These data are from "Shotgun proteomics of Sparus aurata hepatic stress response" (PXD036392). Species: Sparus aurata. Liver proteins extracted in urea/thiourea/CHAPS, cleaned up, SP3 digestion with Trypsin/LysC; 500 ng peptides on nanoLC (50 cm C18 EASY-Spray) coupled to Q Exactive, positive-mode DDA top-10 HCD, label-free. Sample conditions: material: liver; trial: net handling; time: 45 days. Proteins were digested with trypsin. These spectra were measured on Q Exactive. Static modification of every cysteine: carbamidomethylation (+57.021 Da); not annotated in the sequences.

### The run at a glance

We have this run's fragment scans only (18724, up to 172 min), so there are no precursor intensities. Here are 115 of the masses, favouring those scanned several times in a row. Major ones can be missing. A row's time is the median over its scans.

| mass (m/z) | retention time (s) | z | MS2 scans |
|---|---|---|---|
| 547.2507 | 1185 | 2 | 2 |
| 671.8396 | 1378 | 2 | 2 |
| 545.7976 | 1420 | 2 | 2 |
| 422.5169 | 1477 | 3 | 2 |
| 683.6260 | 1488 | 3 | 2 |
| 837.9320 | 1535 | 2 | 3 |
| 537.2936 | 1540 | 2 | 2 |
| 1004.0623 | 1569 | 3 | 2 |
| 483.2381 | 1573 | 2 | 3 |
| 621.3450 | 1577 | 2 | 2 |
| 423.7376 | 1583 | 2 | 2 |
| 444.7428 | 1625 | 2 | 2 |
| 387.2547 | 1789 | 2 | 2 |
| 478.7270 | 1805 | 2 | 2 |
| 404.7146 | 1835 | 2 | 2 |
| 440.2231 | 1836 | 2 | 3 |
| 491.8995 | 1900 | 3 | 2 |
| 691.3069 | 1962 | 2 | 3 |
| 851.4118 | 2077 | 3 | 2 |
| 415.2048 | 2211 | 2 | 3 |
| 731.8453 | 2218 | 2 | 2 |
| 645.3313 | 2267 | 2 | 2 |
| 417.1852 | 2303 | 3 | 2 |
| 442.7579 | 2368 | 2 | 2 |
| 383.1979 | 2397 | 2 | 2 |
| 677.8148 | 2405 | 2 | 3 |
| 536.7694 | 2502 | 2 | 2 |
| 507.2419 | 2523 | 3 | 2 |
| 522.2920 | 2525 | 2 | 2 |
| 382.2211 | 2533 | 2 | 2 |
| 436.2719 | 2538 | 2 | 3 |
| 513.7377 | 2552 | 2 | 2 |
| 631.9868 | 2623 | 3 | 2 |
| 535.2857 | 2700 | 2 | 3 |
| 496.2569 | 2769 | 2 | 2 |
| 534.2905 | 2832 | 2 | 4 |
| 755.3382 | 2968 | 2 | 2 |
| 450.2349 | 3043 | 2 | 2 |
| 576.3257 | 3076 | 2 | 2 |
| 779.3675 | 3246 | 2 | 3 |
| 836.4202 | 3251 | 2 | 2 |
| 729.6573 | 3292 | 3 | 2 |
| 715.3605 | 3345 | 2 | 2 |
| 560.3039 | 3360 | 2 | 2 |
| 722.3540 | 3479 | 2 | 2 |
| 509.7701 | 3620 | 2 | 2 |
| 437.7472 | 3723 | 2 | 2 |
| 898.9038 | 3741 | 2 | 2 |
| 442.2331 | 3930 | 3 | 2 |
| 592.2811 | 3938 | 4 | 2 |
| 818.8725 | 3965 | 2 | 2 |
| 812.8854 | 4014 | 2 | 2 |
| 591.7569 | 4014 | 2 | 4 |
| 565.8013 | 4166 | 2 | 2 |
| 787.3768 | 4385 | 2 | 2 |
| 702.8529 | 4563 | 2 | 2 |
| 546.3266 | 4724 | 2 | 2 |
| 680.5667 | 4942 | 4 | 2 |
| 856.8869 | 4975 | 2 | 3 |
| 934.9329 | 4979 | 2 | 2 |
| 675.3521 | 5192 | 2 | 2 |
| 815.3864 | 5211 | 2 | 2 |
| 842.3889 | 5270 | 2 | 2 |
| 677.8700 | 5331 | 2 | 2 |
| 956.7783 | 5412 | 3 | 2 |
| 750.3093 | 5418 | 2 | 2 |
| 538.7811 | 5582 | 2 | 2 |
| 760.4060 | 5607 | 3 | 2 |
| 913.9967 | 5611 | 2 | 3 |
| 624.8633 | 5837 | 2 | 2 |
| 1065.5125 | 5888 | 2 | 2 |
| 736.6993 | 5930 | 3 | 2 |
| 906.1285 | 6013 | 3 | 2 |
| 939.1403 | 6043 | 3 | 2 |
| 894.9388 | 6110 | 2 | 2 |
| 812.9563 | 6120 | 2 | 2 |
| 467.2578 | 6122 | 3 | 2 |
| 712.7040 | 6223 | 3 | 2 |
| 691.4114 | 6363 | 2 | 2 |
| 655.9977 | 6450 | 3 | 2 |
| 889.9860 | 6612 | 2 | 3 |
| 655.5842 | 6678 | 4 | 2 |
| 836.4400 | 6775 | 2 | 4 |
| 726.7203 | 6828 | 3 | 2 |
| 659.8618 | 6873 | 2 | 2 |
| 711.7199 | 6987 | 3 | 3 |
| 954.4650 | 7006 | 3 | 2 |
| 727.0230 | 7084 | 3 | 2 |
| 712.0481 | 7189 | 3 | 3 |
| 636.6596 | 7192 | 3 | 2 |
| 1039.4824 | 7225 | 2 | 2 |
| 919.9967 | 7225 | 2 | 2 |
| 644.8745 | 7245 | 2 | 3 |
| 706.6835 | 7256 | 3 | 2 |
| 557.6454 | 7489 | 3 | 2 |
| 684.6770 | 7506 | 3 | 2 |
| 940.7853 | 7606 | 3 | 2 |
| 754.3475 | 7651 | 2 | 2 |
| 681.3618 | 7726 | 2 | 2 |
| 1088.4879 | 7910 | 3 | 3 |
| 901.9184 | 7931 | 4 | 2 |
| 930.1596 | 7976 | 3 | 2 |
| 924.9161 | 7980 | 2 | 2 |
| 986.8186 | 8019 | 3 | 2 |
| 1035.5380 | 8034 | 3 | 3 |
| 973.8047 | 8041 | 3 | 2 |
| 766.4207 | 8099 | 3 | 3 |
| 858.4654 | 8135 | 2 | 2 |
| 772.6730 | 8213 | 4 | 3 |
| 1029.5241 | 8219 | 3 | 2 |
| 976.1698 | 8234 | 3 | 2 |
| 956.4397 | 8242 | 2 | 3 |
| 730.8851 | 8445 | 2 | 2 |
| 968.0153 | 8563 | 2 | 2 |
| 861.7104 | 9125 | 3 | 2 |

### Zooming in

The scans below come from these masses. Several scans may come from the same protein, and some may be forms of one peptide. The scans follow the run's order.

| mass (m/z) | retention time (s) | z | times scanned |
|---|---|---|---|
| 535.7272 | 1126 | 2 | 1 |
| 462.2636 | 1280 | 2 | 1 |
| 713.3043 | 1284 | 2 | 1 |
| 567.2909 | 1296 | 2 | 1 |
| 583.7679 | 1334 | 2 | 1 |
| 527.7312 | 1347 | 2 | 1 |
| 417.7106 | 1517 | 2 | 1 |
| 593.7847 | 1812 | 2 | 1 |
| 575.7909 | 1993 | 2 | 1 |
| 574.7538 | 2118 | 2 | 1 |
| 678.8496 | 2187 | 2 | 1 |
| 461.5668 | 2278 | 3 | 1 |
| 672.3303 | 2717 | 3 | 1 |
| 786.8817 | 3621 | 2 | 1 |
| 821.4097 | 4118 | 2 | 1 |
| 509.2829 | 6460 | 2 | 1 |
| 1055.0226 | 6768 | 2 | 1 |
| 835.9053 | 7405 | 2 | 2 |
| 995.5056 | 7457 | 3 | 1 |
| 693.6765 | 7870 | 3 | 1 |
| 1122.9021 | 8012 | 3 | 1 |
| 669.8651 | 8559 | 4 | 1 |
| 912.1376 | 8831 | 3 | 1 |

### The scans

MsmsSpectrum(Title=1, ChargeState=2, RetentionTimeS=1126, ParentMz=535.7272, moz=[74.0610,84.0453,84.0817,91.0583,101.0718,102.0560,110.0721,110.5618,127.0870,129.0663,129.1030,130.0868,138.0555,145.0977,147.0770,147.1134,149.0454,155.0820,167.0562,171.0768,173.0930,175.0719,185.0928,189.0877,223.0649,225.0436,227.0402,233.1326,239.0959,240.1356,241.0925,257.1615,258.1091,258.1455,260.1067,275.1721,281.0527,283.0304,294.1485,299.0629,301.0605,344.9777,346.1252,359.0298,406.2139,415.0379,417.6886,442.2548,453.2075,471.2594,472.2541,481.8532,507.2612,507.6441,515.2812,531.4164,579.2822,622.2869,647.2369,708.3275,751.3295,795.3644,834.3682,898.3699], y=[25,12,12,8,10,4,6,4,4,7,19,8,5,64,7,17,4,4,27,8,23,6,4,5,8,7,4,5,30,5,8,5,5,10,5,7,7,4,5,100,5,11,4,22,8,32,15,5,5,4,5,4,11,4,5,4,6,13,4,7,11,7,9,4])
Peak assignments: 74.0610 = a1; 84.0453 = Imm-E-18; 84.0817 = Imm-K-17; 101.0718 = Imm-Q; 102.0560 = Imm-E; 129.1030 = y1-18; 130.0868 = y1-17; 145.0977 = a2; 147.1134 = y1; 155.0820 = b2-18; 173.0930 = b2; 257.1615 = y2-18; 258.1455 = y2-17; 275.1721 = y2; 346.1252 = int(EDT); 406.2139 = y3; 507.2612 = y4; 622.2869 = y5; 647.2369 = b6-18; 751.3295 = y6; 834.3682 = y7-64; 898.3699 = y7
Matches: {"TAM(+15.99)EDTMQK": "99%"}

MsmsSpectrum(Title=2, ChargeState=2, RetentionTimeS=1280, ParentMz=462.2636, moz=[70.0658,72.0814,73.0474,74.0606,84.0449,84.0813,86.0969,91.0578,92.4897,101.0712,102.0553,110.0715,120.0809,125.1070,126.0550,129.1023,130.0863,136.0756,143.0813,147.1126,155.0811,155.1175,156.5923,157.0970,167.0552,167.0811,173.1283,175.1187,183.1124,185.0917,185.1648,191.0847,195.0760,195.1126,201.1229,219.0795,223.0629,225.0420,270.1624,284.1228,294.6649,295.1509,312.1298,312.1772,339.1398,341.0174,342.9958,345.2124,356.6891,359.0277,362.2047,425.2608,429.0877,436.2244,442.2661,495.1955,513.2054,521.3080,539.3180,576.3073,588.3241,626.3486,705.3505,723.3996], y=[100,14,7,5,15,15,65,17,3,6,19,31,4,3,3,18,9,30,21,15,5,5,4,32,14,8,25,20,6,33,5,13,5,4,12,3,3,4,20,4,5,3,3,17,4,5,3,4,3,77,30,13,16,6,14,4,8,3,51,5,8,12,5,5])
Peak assignments: 70.0658 = Imm-P; 74.0606 = Imm-T; 84.0813 = Imm-K-17; 86.0969 = Imm-L/I; 129.1023 = y1-18; 130.0863 = y1-17; 147.1126 = y1; 157.0970 = int(SP-28); 167.0811 = int(SP-18); 173.1283 = a2; 183.1124 = b2-18; 185.0917 = int(SP); 195.1126 = int(PP); 201.1229 = b2; 270.1624 = y5^2; 345.2124 = y3; 362.2047 = y7^2; 442.2661 = y4; 521.3080 = y5-18; 539.3180 = y5; 626.3486 = y6; 723.3996 = y7
Matches: {"LSPSPPPTK": "99%"}

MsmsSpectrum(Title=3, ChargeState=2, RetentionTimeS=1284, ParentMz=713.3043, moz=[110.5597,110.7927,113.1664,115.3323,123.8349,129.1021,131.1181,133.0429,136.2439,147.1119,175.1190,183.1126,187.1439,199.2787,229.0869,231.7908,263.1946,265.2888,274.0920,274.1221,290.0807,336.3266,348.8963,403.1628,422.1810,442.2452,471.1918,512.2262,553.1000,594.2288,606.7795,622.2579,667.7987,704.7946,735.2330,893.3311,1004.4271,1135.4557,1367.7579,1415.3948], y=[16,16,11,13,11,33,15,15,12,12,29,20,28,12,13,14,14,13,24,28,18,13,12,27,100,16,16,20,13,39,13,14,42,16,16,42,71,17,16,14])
Peak assignments: 133.0429 = Imm-C(cam); 175.1190 = y1; 274.1221 = b2; 290.0807 = int(CE); 403.1628 = b3; 422.1810 = y3; 512.2262 = y8^2; 594.2288 = y5; 704.7946 = precursor-17^2; 893.3311 = y7-17; 1004.4271 = b8; 1135.4557 = y9-17
Matches: {"LCELCRGDCSR": "99%"}

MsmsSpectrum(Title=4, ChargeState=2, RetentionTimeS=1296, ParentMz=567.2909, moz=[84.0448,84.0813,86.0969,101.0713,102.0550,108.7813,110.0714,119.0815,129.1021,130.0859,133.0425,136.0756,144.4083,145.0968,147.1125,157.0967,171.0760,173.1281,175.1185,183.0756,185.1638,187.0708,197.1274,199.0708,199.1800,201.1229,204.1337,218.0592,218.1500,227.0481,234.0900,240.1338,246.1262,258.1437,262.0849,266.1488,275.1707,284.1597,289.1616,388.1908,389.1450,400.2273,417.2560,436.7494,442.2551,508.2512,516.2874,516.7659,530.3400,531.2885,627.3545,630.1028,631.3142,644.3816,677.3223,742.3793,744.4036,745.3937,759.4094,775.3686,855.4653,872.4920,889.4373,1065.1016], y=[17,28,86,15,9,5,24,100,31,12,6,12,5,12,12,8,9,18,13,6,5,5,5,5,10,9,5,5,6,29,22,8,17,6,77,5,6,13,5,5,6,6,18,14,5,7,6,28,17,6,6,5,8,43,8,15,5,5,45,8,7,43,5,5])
Peak assignments: 84.0813 = Imm-K-17; 86.0969 = Imm-L/I; 129.1021 = y1-18; 130.0859 = y1-17; 133.0425 = Imm-C(cam); 147.1125 = y1; 234.0900 = a2; 262.0849 = b2; 389.1450 = int(CLD); 400.2273 = y3-17; 417.2560 = y3; 436.7494 = y7^2; 508.2512 = y8-17^2; 516.7659 = y8^2; 530.3400 = y4; 627.3545 = y5-17; 644.3816 = y5; 742.3793 = y6-17; 759.4094 = y6; 855.4653 = y7-17; 872.4920 = y7
Matches: {"TCLDNLNRK": "99%"}

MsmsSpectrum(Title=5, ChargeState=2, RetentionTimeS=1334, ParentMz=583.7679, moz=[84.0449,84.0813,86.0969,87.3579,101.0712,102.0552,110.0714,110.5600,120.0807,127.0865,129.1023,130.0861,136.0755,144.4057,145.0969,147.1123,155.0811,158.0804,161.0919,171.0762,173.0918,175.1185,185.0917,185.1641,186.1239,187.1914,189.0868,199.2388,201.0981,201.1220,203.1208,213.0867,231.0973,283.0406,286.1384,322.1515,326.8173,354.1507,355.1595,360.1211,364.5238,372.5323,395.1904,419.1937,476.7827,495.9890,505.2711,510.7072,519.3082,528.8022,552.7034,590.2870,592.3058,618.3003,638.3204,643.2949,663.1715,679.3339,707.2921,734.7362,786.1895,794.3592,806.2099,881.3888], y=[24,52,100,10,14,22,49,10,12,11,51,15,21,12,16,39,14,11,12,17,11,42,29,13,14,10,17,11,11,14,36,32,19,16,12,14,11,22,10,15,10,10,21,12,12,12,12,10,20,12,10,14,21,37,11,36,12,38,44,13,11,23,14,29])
Peak assignments: 175.1185 = y1; 185.0917 = b2; 286.1384 = b3; 355.1595 = b4-18; 505.2711 = y5; 592.3058 = y6; 679.3339 = y7; 794.3592 = y8; 881.3888 = y9
Matches: {"(+42.01)-AATSDSSGSSVR": "99%"}

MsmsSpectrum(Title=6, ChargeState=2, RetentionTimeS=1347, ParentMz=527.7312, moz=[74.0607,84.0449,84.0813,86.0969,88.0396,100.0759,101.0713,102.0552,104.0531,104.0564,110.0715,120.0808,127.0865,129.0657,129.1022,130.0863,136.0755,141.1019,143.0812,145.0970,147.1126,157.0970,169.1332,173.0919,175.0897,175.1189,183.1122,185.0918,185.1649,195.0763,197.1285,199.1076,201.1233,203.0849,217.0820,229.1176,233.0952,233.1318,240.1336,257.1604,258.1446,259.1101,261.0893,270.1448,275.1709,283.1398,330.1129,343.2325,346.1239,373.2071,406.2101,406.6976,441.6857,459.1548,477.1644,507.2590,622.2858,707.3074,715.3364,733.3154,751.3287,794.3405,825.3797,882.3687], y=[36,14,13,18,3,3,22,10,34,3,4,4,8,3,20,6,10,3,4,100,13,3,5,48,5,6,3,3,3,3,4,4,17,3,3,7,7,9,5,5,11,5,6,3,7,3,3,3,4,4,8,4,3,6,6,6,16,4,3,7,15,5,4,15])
Relative to scan 1, this peptide measures about 15.99 Da lighter. Shared peaks include that scan's b2, y1, y2, y3, y4, y5 and y6. Shifted by that mass: that scan's y7 to 882.3687.
Peak assignments: 74.0607 = a1; 84.0449 = Imm-E-18; 84.0813 = Imm-K-17; 88.0396 = Imm-D; 101.0713 = Imm-Q; 102.0552 = Imm-E; 104.0531 = Imm-M; 129.1022 = y1-18; 130.0863 = y1-17; 145.0970 = a2; 147.1126 = y1; 173.0919 = b2; 175.0897 = int(AM-28); 203.0849 = int(AM); 217.0820 = int(DT); 233.0952 = int(TM); 257.1604 = y2-18; 258.1446 = y2-17; 261.0893 = int(ME); 275.1709 = y2; 346.1239 = int(EDT); 406.2101 = y3; 441.6857 = y7^2; 477.1644 = int(MEDT); 507.2590 = y4; 622.2858 = y5; 733.3154 = y6-18; 751.3287 = y6; 882.3687 = y7
Matches: {"TAMEDTMQK": "99%"}

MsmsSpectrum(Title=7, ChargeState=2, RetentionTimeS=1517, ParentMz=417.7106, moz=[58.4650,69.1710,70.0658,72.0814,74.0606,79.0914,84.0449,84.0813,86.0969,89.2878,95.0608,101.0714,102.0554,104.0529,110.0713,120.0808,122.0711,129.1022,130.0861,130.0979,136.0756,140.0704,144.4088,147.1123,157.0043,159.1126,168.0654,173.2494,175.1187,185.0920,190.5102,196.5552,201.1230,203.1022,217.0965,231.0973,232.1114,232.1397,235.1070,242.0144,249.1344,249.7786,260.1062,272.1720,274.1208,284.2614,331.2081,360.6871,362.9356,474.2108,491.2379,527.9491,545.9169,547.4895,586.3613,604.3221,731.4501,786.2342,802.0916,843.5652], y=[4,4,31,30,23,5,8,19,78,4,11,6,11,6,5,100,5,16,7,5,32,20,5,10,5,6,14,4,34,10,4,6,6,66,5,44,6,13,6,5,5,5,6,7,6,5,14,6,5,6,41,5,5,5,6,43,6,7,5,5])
Peak assignments: 72.0814 = Imm-V; 74.0606 = a1; 84.0449 = Imm-E-18; 86.0969 = Imm-L/I; 102.0554 = Imm-E; 175.1187 = y1; 203.1022 = a2; 231.0973 = b2; 232.1114 = int(CV-28); 232.1397 = y2; 260.1062 = int(CV); 274.1208 = int(IC); 331.2081 = y3; 474.2108 = y4-17; 491.2379 = y4; 604.3221 = y5
Matches: {"TEICVGR": "98%"}

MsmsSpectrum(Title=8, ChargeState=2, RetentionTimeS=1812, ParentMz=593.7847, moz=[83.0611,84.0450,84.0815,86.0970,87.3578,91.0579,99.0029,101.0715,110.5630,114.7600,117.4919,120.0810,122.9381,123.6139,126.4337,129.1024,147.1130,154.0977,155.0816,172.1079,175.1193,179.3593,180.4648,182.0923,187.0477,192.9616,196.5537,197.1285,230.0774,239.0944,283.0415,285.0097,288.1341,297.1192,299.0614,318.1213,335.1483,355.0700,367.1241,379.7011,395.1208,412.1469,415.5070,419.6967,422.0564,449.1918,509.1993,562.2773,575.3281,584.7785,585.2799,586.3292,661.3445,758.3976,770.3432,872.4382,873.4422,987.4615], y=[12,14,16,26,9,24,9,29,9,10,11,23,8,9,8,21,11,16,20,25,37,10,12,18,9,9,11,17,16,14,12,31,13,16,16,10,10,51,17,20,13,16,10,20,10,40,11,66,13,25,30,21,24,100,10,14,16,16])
Peak assignments: 84.0450 = Imm-Q-17; 86.0970 = Imm-L/I; 101.0715 = a1; 172.1079 = a2; 175.1193 = y1; 182.0923 = b2-18; 197.1285 = int(PV); 230.0774 = int(DN); 297.1192 = b3-18; 318.1213 = y2-17; 335.1483 = y2; 379.7011 = y6^2; 412.1469 = b4-17; 449.1918 = y3; 509.1993 = b5-17; 562.2773 = y4; 584.7785 = precursor-18^2; 585.2799 = precursor-17^2; 661.3445 = y5; 758.3976 = y6; 872.4382 = y7; 873.4422 = y7 iso1; 987.4615 = y8
Matches: {"QADNPVLNCR": "99%"}

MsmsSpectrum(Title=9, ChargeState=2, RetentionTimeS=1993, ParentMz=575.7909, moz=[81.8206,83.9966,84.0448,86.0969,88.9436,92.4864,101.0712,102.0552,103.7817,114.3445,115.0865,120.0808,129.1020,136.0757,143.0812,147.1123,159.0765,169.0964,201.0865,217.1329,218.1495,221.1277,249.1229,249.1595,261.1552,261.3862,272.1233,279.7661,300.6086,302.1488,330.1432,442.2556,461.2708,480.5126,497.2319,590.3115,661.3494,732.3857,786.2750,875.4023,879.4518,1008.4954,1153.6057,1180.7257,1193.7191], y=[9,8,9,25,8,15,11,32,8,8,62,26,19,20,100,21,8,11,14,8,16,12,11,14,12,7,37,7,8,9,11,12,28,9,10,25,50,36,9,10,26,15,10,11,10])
Peak assignments: 84.0448 = Imm-E-18; 102.0552 = Imm-E; 115.0865 = a2; 120.0808 = Imm-F; 129.1020 = y1-18; 143.0812 = b2; 147.1123 = y1; 201.0865 = int(AE); 218.1495 = y2; 272.1233 = b3; 461.2708 = y5; 590.3115 = y6; 661.3494 = y7; 732.3857 = y8; 879.4518 = y9; 1008.4954 = y10
Matches: {"AAEFAAEGSVAK": "99%"}

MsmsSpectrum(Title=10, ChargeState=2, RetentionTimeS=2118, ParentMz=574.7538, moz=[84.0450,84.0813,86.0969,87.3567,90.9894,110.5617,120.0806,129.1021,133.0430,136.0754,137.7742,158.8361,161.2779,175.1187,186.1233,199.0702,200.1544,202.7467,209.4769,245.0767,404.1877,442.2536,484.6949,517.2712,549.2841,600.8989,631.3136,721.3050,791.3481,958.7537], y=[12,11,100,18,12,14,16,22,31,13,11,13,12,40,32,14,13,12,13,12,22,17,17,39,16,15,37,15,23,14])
Peak assignments: 84.0450 = Imm-E-18; 86.0969 = Imm-L/I; 133.0430 = Imm-C(cam); 175.1187 = y1; 245.0767 = b2; 404.1877 = y3; 517.2712 = y4; 631.3136 = y5; 791.3481 = y6
Matches: {"EDLCNLNDR": "99%"}

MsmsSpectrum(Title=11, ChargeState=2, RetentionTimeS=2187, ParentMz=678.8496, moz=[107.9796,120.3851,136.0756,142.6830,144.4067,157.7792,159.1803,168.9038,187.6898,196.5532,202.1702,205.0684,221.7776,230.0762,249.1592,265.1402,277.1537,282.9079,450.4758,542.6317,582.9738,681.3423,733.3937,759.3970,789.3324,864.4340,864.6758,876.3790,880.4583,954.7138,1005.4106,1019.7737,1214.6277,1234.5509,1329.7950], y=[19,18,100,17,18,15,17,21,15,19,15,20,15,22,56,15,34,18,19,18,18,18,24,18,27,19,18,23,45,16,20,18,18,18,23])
Peak assignments: 136.0756 = Imm-Y; 249.1592 = a2; 277.1537 = b2; 733.3937 = y7; 880.4583 = y8
Matches: {"YLAEFATGNSRK": "90%"}

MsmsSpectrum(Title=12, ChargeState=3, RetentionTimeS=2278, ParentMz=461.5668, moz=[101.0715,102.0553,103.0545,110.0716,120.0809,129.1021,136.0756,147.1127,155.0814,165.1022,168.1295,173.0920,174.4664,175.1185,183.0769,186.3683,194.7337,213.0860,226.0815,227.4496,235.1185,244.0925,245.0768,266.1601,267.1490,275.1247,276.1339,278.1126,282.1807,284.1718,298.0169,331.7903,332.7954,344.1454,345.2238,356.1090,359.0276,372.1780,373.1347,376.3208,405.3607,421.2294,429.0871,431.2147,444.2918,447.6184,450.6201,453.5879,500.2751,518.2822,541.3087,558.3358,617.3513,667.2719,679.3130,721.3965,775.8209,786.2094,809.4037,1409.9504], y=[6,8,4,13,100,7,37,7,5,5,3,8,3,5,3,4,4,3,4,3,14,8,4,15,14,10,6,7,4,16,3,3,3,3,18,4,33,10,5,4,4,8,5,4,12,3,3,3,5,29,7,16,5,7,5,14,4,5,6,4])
Peak assignments: 101.0715 = Imm-Q; 102.0553 = Imm-E; 110.0716 = Imm-H; 120.0809 = Imm-F; 129.1021 = y1-18; 147.1127 = y1; 266.1601 = y2-18; 267.1490 = a2; 284.1718 = y2; 344.1454 = int(DEV); 372.1780 = int(PHH); 373.1347 = int(QDE); 421.2294 = y3; 500.2751 = y4-18; 518.2822 = y4; 617.3513 = y5; 667.2719 = b5
Matches: {"FFQDEVVPHHK": "99%"}

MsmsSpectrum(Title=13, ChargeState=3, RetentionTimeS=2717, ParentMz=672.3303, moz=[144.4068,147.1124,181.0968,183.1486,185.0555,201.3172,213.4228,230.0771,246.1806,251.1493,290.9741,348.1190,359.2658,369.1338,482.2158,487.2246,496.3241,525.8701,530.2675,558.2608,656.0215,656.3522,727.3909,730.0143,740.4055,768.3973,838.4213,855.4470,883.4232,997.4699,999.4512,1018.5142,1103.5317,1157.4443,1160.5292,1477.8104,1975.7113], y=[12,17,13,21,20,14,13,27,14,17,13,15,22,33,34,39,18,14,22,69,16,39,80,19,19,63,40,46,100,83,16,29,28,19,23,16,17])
Peak assignments: 147.1124 = y1; 230.0771 = b2; 246.1806 = y2; 251.1493 = int(HL); 359.2658 = y3; 369.1338 = int(ACH); 482.2158 = int(ACHL); 487.2246 = b4; 496.3241 = y4; 530.2675 = a5; 558.2608 = b5; 656.3522 = y5; 727.3909 = y6; 740.4055 = a7; 768.3973 = b7; 838.4213 = y7-17; 855.4470 = y7; 883.4232 = b8; 997.4699 = b9; 1018.5142 = y8; 1160.5292 = b10
Matches: {"DNTRAPIDNYQACHLVK": "99%"}

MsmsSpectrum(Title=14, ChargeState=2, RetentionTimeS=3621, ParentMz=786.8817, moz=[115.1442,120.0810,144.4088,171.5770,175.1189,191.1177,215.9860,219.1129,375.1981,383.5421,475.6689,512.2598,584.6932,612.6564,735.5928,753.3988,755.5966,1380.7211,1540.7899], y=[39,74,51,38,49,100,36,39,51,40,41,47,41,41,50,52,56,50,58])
Peak assignments: 120.0810 = Imm-F; 175.1189 = y1; 191.1177 = a2; 219.1129 = b2; 375.1981 = y3; 512.2598 = y4; 753.3988 = y6
Matches: {"AFVDNCLQLHAER": "90%"}

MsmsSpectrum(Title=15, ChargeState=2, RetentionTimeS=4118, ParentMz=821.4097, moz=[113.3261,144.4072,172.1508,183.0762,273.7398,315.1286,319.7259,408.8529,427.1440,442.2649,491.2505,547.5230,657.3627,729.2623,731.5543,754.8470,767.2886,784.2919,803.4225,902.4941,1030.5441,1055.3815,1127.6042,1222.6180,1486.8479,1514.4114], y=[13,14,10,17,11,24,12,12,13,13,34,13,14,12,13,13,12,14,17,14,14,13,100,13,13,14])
Peak assignments: 183.0762 = b2-18; 315.1286 = int(AEN); 427.1440 = b4-17; 803.4225 = y7; 902.4941 = y8; 1030.5441 = y10; 1127.6042 = y11
Matches: {"EAENAPGAVTLDEVAR": "90%"}

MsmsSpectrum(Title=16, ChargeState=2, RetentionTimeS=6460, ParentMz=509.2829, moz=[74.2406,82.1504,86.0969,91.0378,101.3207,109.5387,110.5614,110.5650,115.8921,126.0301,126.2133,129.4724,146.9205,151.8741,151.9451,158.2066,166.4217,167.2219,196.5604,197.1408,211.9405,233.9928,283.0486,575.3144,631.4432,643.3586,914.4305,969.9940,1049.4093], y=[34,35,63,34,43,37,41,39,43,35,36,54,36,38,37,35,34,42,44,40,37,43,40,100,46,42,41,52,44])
Peak assignments: none
Matches: unassigned

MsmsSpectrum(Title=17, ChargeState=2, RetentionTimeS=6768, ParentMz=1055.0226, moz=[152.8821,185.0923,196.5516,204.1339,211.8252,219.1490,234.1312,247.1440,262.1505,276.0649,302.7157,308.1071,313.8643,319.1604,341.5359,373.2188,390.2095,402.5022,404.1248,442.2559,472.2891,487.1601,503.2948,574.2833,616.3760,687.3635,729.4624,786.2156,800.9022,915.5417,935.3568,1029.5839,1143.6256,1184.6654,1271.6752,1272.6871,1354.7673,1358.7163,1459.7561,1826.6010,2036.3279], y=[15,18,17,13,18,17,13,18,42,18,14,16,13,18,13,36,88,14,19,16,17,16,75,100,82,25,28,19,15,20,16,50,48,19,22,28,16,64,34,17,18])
Peak assignments: 219.1490 = a2; 247.1440 = b2; 262.1505 = y2; 276.0649 = int(CD); 308.1071 = int(FC); 390.2095 = y3; 404.1248 = int(CDQ); 503.2948 = y4; 616.3760 = y5; 729.4624 = y6; 915.5417 = y7; 1029.5839 = y9; 1143.6256 = y10; 1271.6752 = y11; 1272.6871 = y11 iso1; 1358.7163 = y12; 1459.7561 = y13
Matches: {"VFCDQTSQNGGWLLIQSR": "90%"}

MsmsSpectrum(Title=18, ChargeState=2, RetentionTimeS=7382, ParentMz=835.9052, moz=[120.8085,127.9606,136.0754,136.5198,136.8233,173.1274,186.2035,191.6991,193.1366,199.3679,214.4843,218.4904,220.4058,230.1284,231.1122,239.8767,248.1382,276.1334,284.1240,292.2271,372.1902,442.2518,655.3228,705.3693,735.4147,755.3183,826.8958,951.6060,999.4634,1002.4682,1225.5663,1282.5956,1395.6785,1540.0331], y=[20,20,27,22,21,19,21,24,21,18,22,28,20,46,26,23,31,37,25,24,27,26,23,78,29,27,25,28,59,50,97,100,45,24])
Peak assignments: 136.0754 = Imm-Y; 248.1382 = a2; 276.1334 = b2; 284.1240 = int(GPE); 372.1902 = b3-17; 705.3693 = y7; 826.8958 = precursor-18^2; 999.4634 = y9; 1225.5663 = y11; 1282.5956 = y12; 1395.6785 = y13
Matches: {"QFLGPEYMGAMASLR": "90%"}

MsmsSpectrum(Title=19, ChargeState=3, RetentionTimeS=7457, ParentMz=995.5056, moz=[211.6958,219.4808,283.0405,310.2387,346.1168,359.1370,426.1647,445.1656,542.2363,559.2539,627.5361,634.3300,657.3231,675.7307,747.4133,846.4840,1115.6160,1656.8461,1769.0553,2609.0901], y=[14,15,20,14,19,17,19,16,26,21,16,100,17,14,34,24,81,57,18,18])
Peak assignments: 346.1168 = int(CGQ); 359.1370 = int(PTC); 445.1656 = b4; 542.2363 = int(PVCGQ); 634.3300 = y5; 657.3231 = b6; 747.4133 = y6; 846.4840 = y7; 1115.6160 = y10; 1656.8461 = y15
Matches: {"SNNEIVISPTCIPVCGQPTAVIPAYQR": "90%"}

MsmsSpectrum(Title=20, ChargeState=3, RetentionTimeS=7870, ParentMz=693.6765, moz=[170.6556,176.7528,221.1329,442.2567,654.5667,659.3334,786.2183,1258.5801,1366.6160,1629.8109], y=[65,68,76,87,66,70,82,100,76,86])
Peak assignments: 659.3334 = b11^2; 1258.5801 = y10; 1629.8109 = y13
Matches: {"ALQHRSQYFEGVLTCNR": "60%", "none of these": "40%"}

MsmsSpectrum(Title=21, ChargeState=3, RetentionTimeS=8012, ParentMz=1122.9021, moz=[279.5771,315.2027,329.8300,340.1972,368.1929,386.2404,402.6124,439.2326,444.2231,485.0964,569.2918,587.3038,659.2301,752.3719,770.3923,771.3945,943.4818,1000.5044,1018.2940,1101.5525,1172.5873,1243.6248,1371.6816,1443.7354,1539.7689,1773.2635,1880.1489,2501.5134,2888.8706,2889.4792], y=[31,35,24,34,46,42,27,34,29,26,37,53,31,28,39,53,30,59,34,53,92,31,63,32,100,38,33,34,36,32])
Peak assignments: 315.2027 = y3; 368.1929 = int(PAGAA); 386.2404 = y4; 569.2918 = b6-18; 587.3038 = b6; 770.3923 = y19^2; 771.3945 = y9; 943.4818 = y11; 1000.5044 = y12; 1101.5525 = y13; 1172.5873 = y14; 1243.6248 = y15; 1371.6816 = y17; 1443.7354 = b14; 1539.7689 = y19
Matches: {"ALTSVDIGSLICNVGAGGAAPAGAAATGTAAAAGDAPAK": "90%"}

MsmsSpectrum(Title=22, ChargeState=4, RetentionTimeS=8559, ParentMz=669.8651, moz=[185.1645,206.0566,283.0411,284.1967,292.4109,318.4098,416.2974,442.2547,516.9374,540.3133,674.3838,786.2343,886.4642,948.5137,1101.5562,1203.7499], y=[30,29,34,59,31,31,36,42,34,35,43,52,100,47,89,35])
Peak assignments: 284.1967 = b3; 416.2974 = y3; 674.3838 = y5; 886.4642 = y7; 1101.5562 = y9
Matches: {"VALVDAGGVMHLVSILSQPDEELRK": "60%", "none of these": "40%"}

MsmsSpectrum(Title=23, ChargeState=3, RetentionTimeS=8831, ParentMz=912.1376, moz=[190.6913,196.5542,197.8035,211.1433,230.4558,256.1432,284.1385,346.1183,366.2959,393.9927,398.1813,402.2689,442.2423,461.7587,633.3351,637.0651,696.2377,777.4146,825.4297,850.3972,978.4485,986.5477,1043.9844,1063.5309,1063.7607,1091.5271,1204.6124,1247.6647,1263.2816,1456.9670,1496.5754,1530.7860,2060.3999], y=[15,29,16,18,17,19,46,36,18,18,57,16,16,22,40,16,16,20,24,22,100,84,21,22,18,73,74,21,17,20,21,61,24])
Peak assignments: 211.1433 = int(PI); 256.1432 = int(PW-28); 284.1385 = int(PW); 346.1183 = int(CGQ); 398.1813 = int(PWN); 633.3351 = b6; 850.3972 = b8; 978.4485 = b9; 986.5477 = y8; 1063.5309 = a10; 1091.5271 = b10; 1204.6124 = b11; 1247.6647 = y10; 1530.7860 = y12
Matches: {"HEPIGVCGQIIPWNFPLLMQAWK": "90%"}

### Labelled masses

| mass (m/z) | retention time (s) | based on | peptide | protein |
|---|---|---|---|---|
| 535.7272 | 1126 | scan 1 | TAM(+15.99)EDTMQK | CMPK1 |
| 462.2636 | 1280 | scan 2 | LSPSPPPTK | LMNA |
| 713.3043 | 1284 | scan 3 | LCELCRGDCSR | Serotransferrin (F2YLA1) |
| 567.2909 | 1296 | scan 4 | TCLDNLNRK | IQGAP2 |
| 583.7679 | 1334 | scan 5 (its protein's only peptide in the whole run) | (+42.01)-AATSDSSGSSVR | LMF1 (rests on one peptide) |
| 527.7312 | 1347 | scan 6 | TAMEDTMQK | CMPK1 |
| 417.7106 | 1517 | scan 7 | TEICVGR | ACADL |
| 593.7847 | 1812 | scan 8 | QADNPVLNCR | marc1 |
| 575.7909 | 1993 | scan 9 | AAEFAAEGSVAK | TBL2 |
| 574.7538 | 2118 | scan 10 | EDLCNLNDR | LMNA |
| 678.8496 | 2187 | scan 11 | YLAEFATGNSRK | YWHAE |
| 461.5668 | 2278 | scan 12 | FFQDEVVPHHK | ACADL |
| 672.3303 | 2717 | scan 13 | DNTRAPIDNYQACHLVK | Serotransferrin (F2YLA1) |
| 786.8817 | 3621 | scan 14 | AFVDNCLQLHAER | ACADL |
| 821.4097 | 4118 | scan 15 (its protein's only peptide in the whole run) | EAENAPGAVTLDEVAR | SLC16A1 (rests on one peptide) |
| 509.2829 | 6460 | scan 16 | no label | - |
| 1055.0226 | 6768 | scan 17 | VFCDQTSQNGGWLLIQSR | fgb |
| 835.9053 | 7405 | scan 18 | QFLGPEYMGAMASLR | Serotransferrin (F2YLA1) |
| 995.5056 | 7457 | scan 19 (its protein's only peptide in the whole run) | SNNEIVISPTCIPVCGQPTAVIPAYQR | Vitamin K-dependent protein C (A0A671WK41) (rests on one peptide) |
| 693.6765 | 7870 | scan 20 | ALQHRSQYFEGVLTCNR (uncertain) | PRKAG1, if the peptide is right |
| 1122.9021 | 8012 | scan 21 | ALTSVDIGSLICNVGAGGAAPAGAAATGTAAAAGDAPAK | RPLP1 |
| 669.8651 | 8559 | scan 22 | VALVDAGGVMHLVSILSQPDEELRK (uncertain) | Plakophilin 3b (A0A671UC39), if the peptide is right |
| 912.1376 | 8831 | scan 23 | HEPIGVCGQIIPWNFPLLMQAWK | ALDH2 |

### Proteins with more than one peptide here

- Scans 2 and 10: 2 peptides of Lamin A (LMNA, A0A671W445). These scans cover residues 26-34 and 382-390 of its 651 residues.
- Scans 3, 13 and 18: 3 peptides of Serotransferrin (Tf, F2YLA1). These scans cover residues 181-191, 236-252 and 655-669 of its 691 residues.
- Scans 7, 12 and 14: 3 peptides of Long-chain specific acyl-CoA dehydrogenase, mitochondrial (ACADL, A0A671WYB1). These scans cover residues 69-79 and 341-360 of its 432 residues.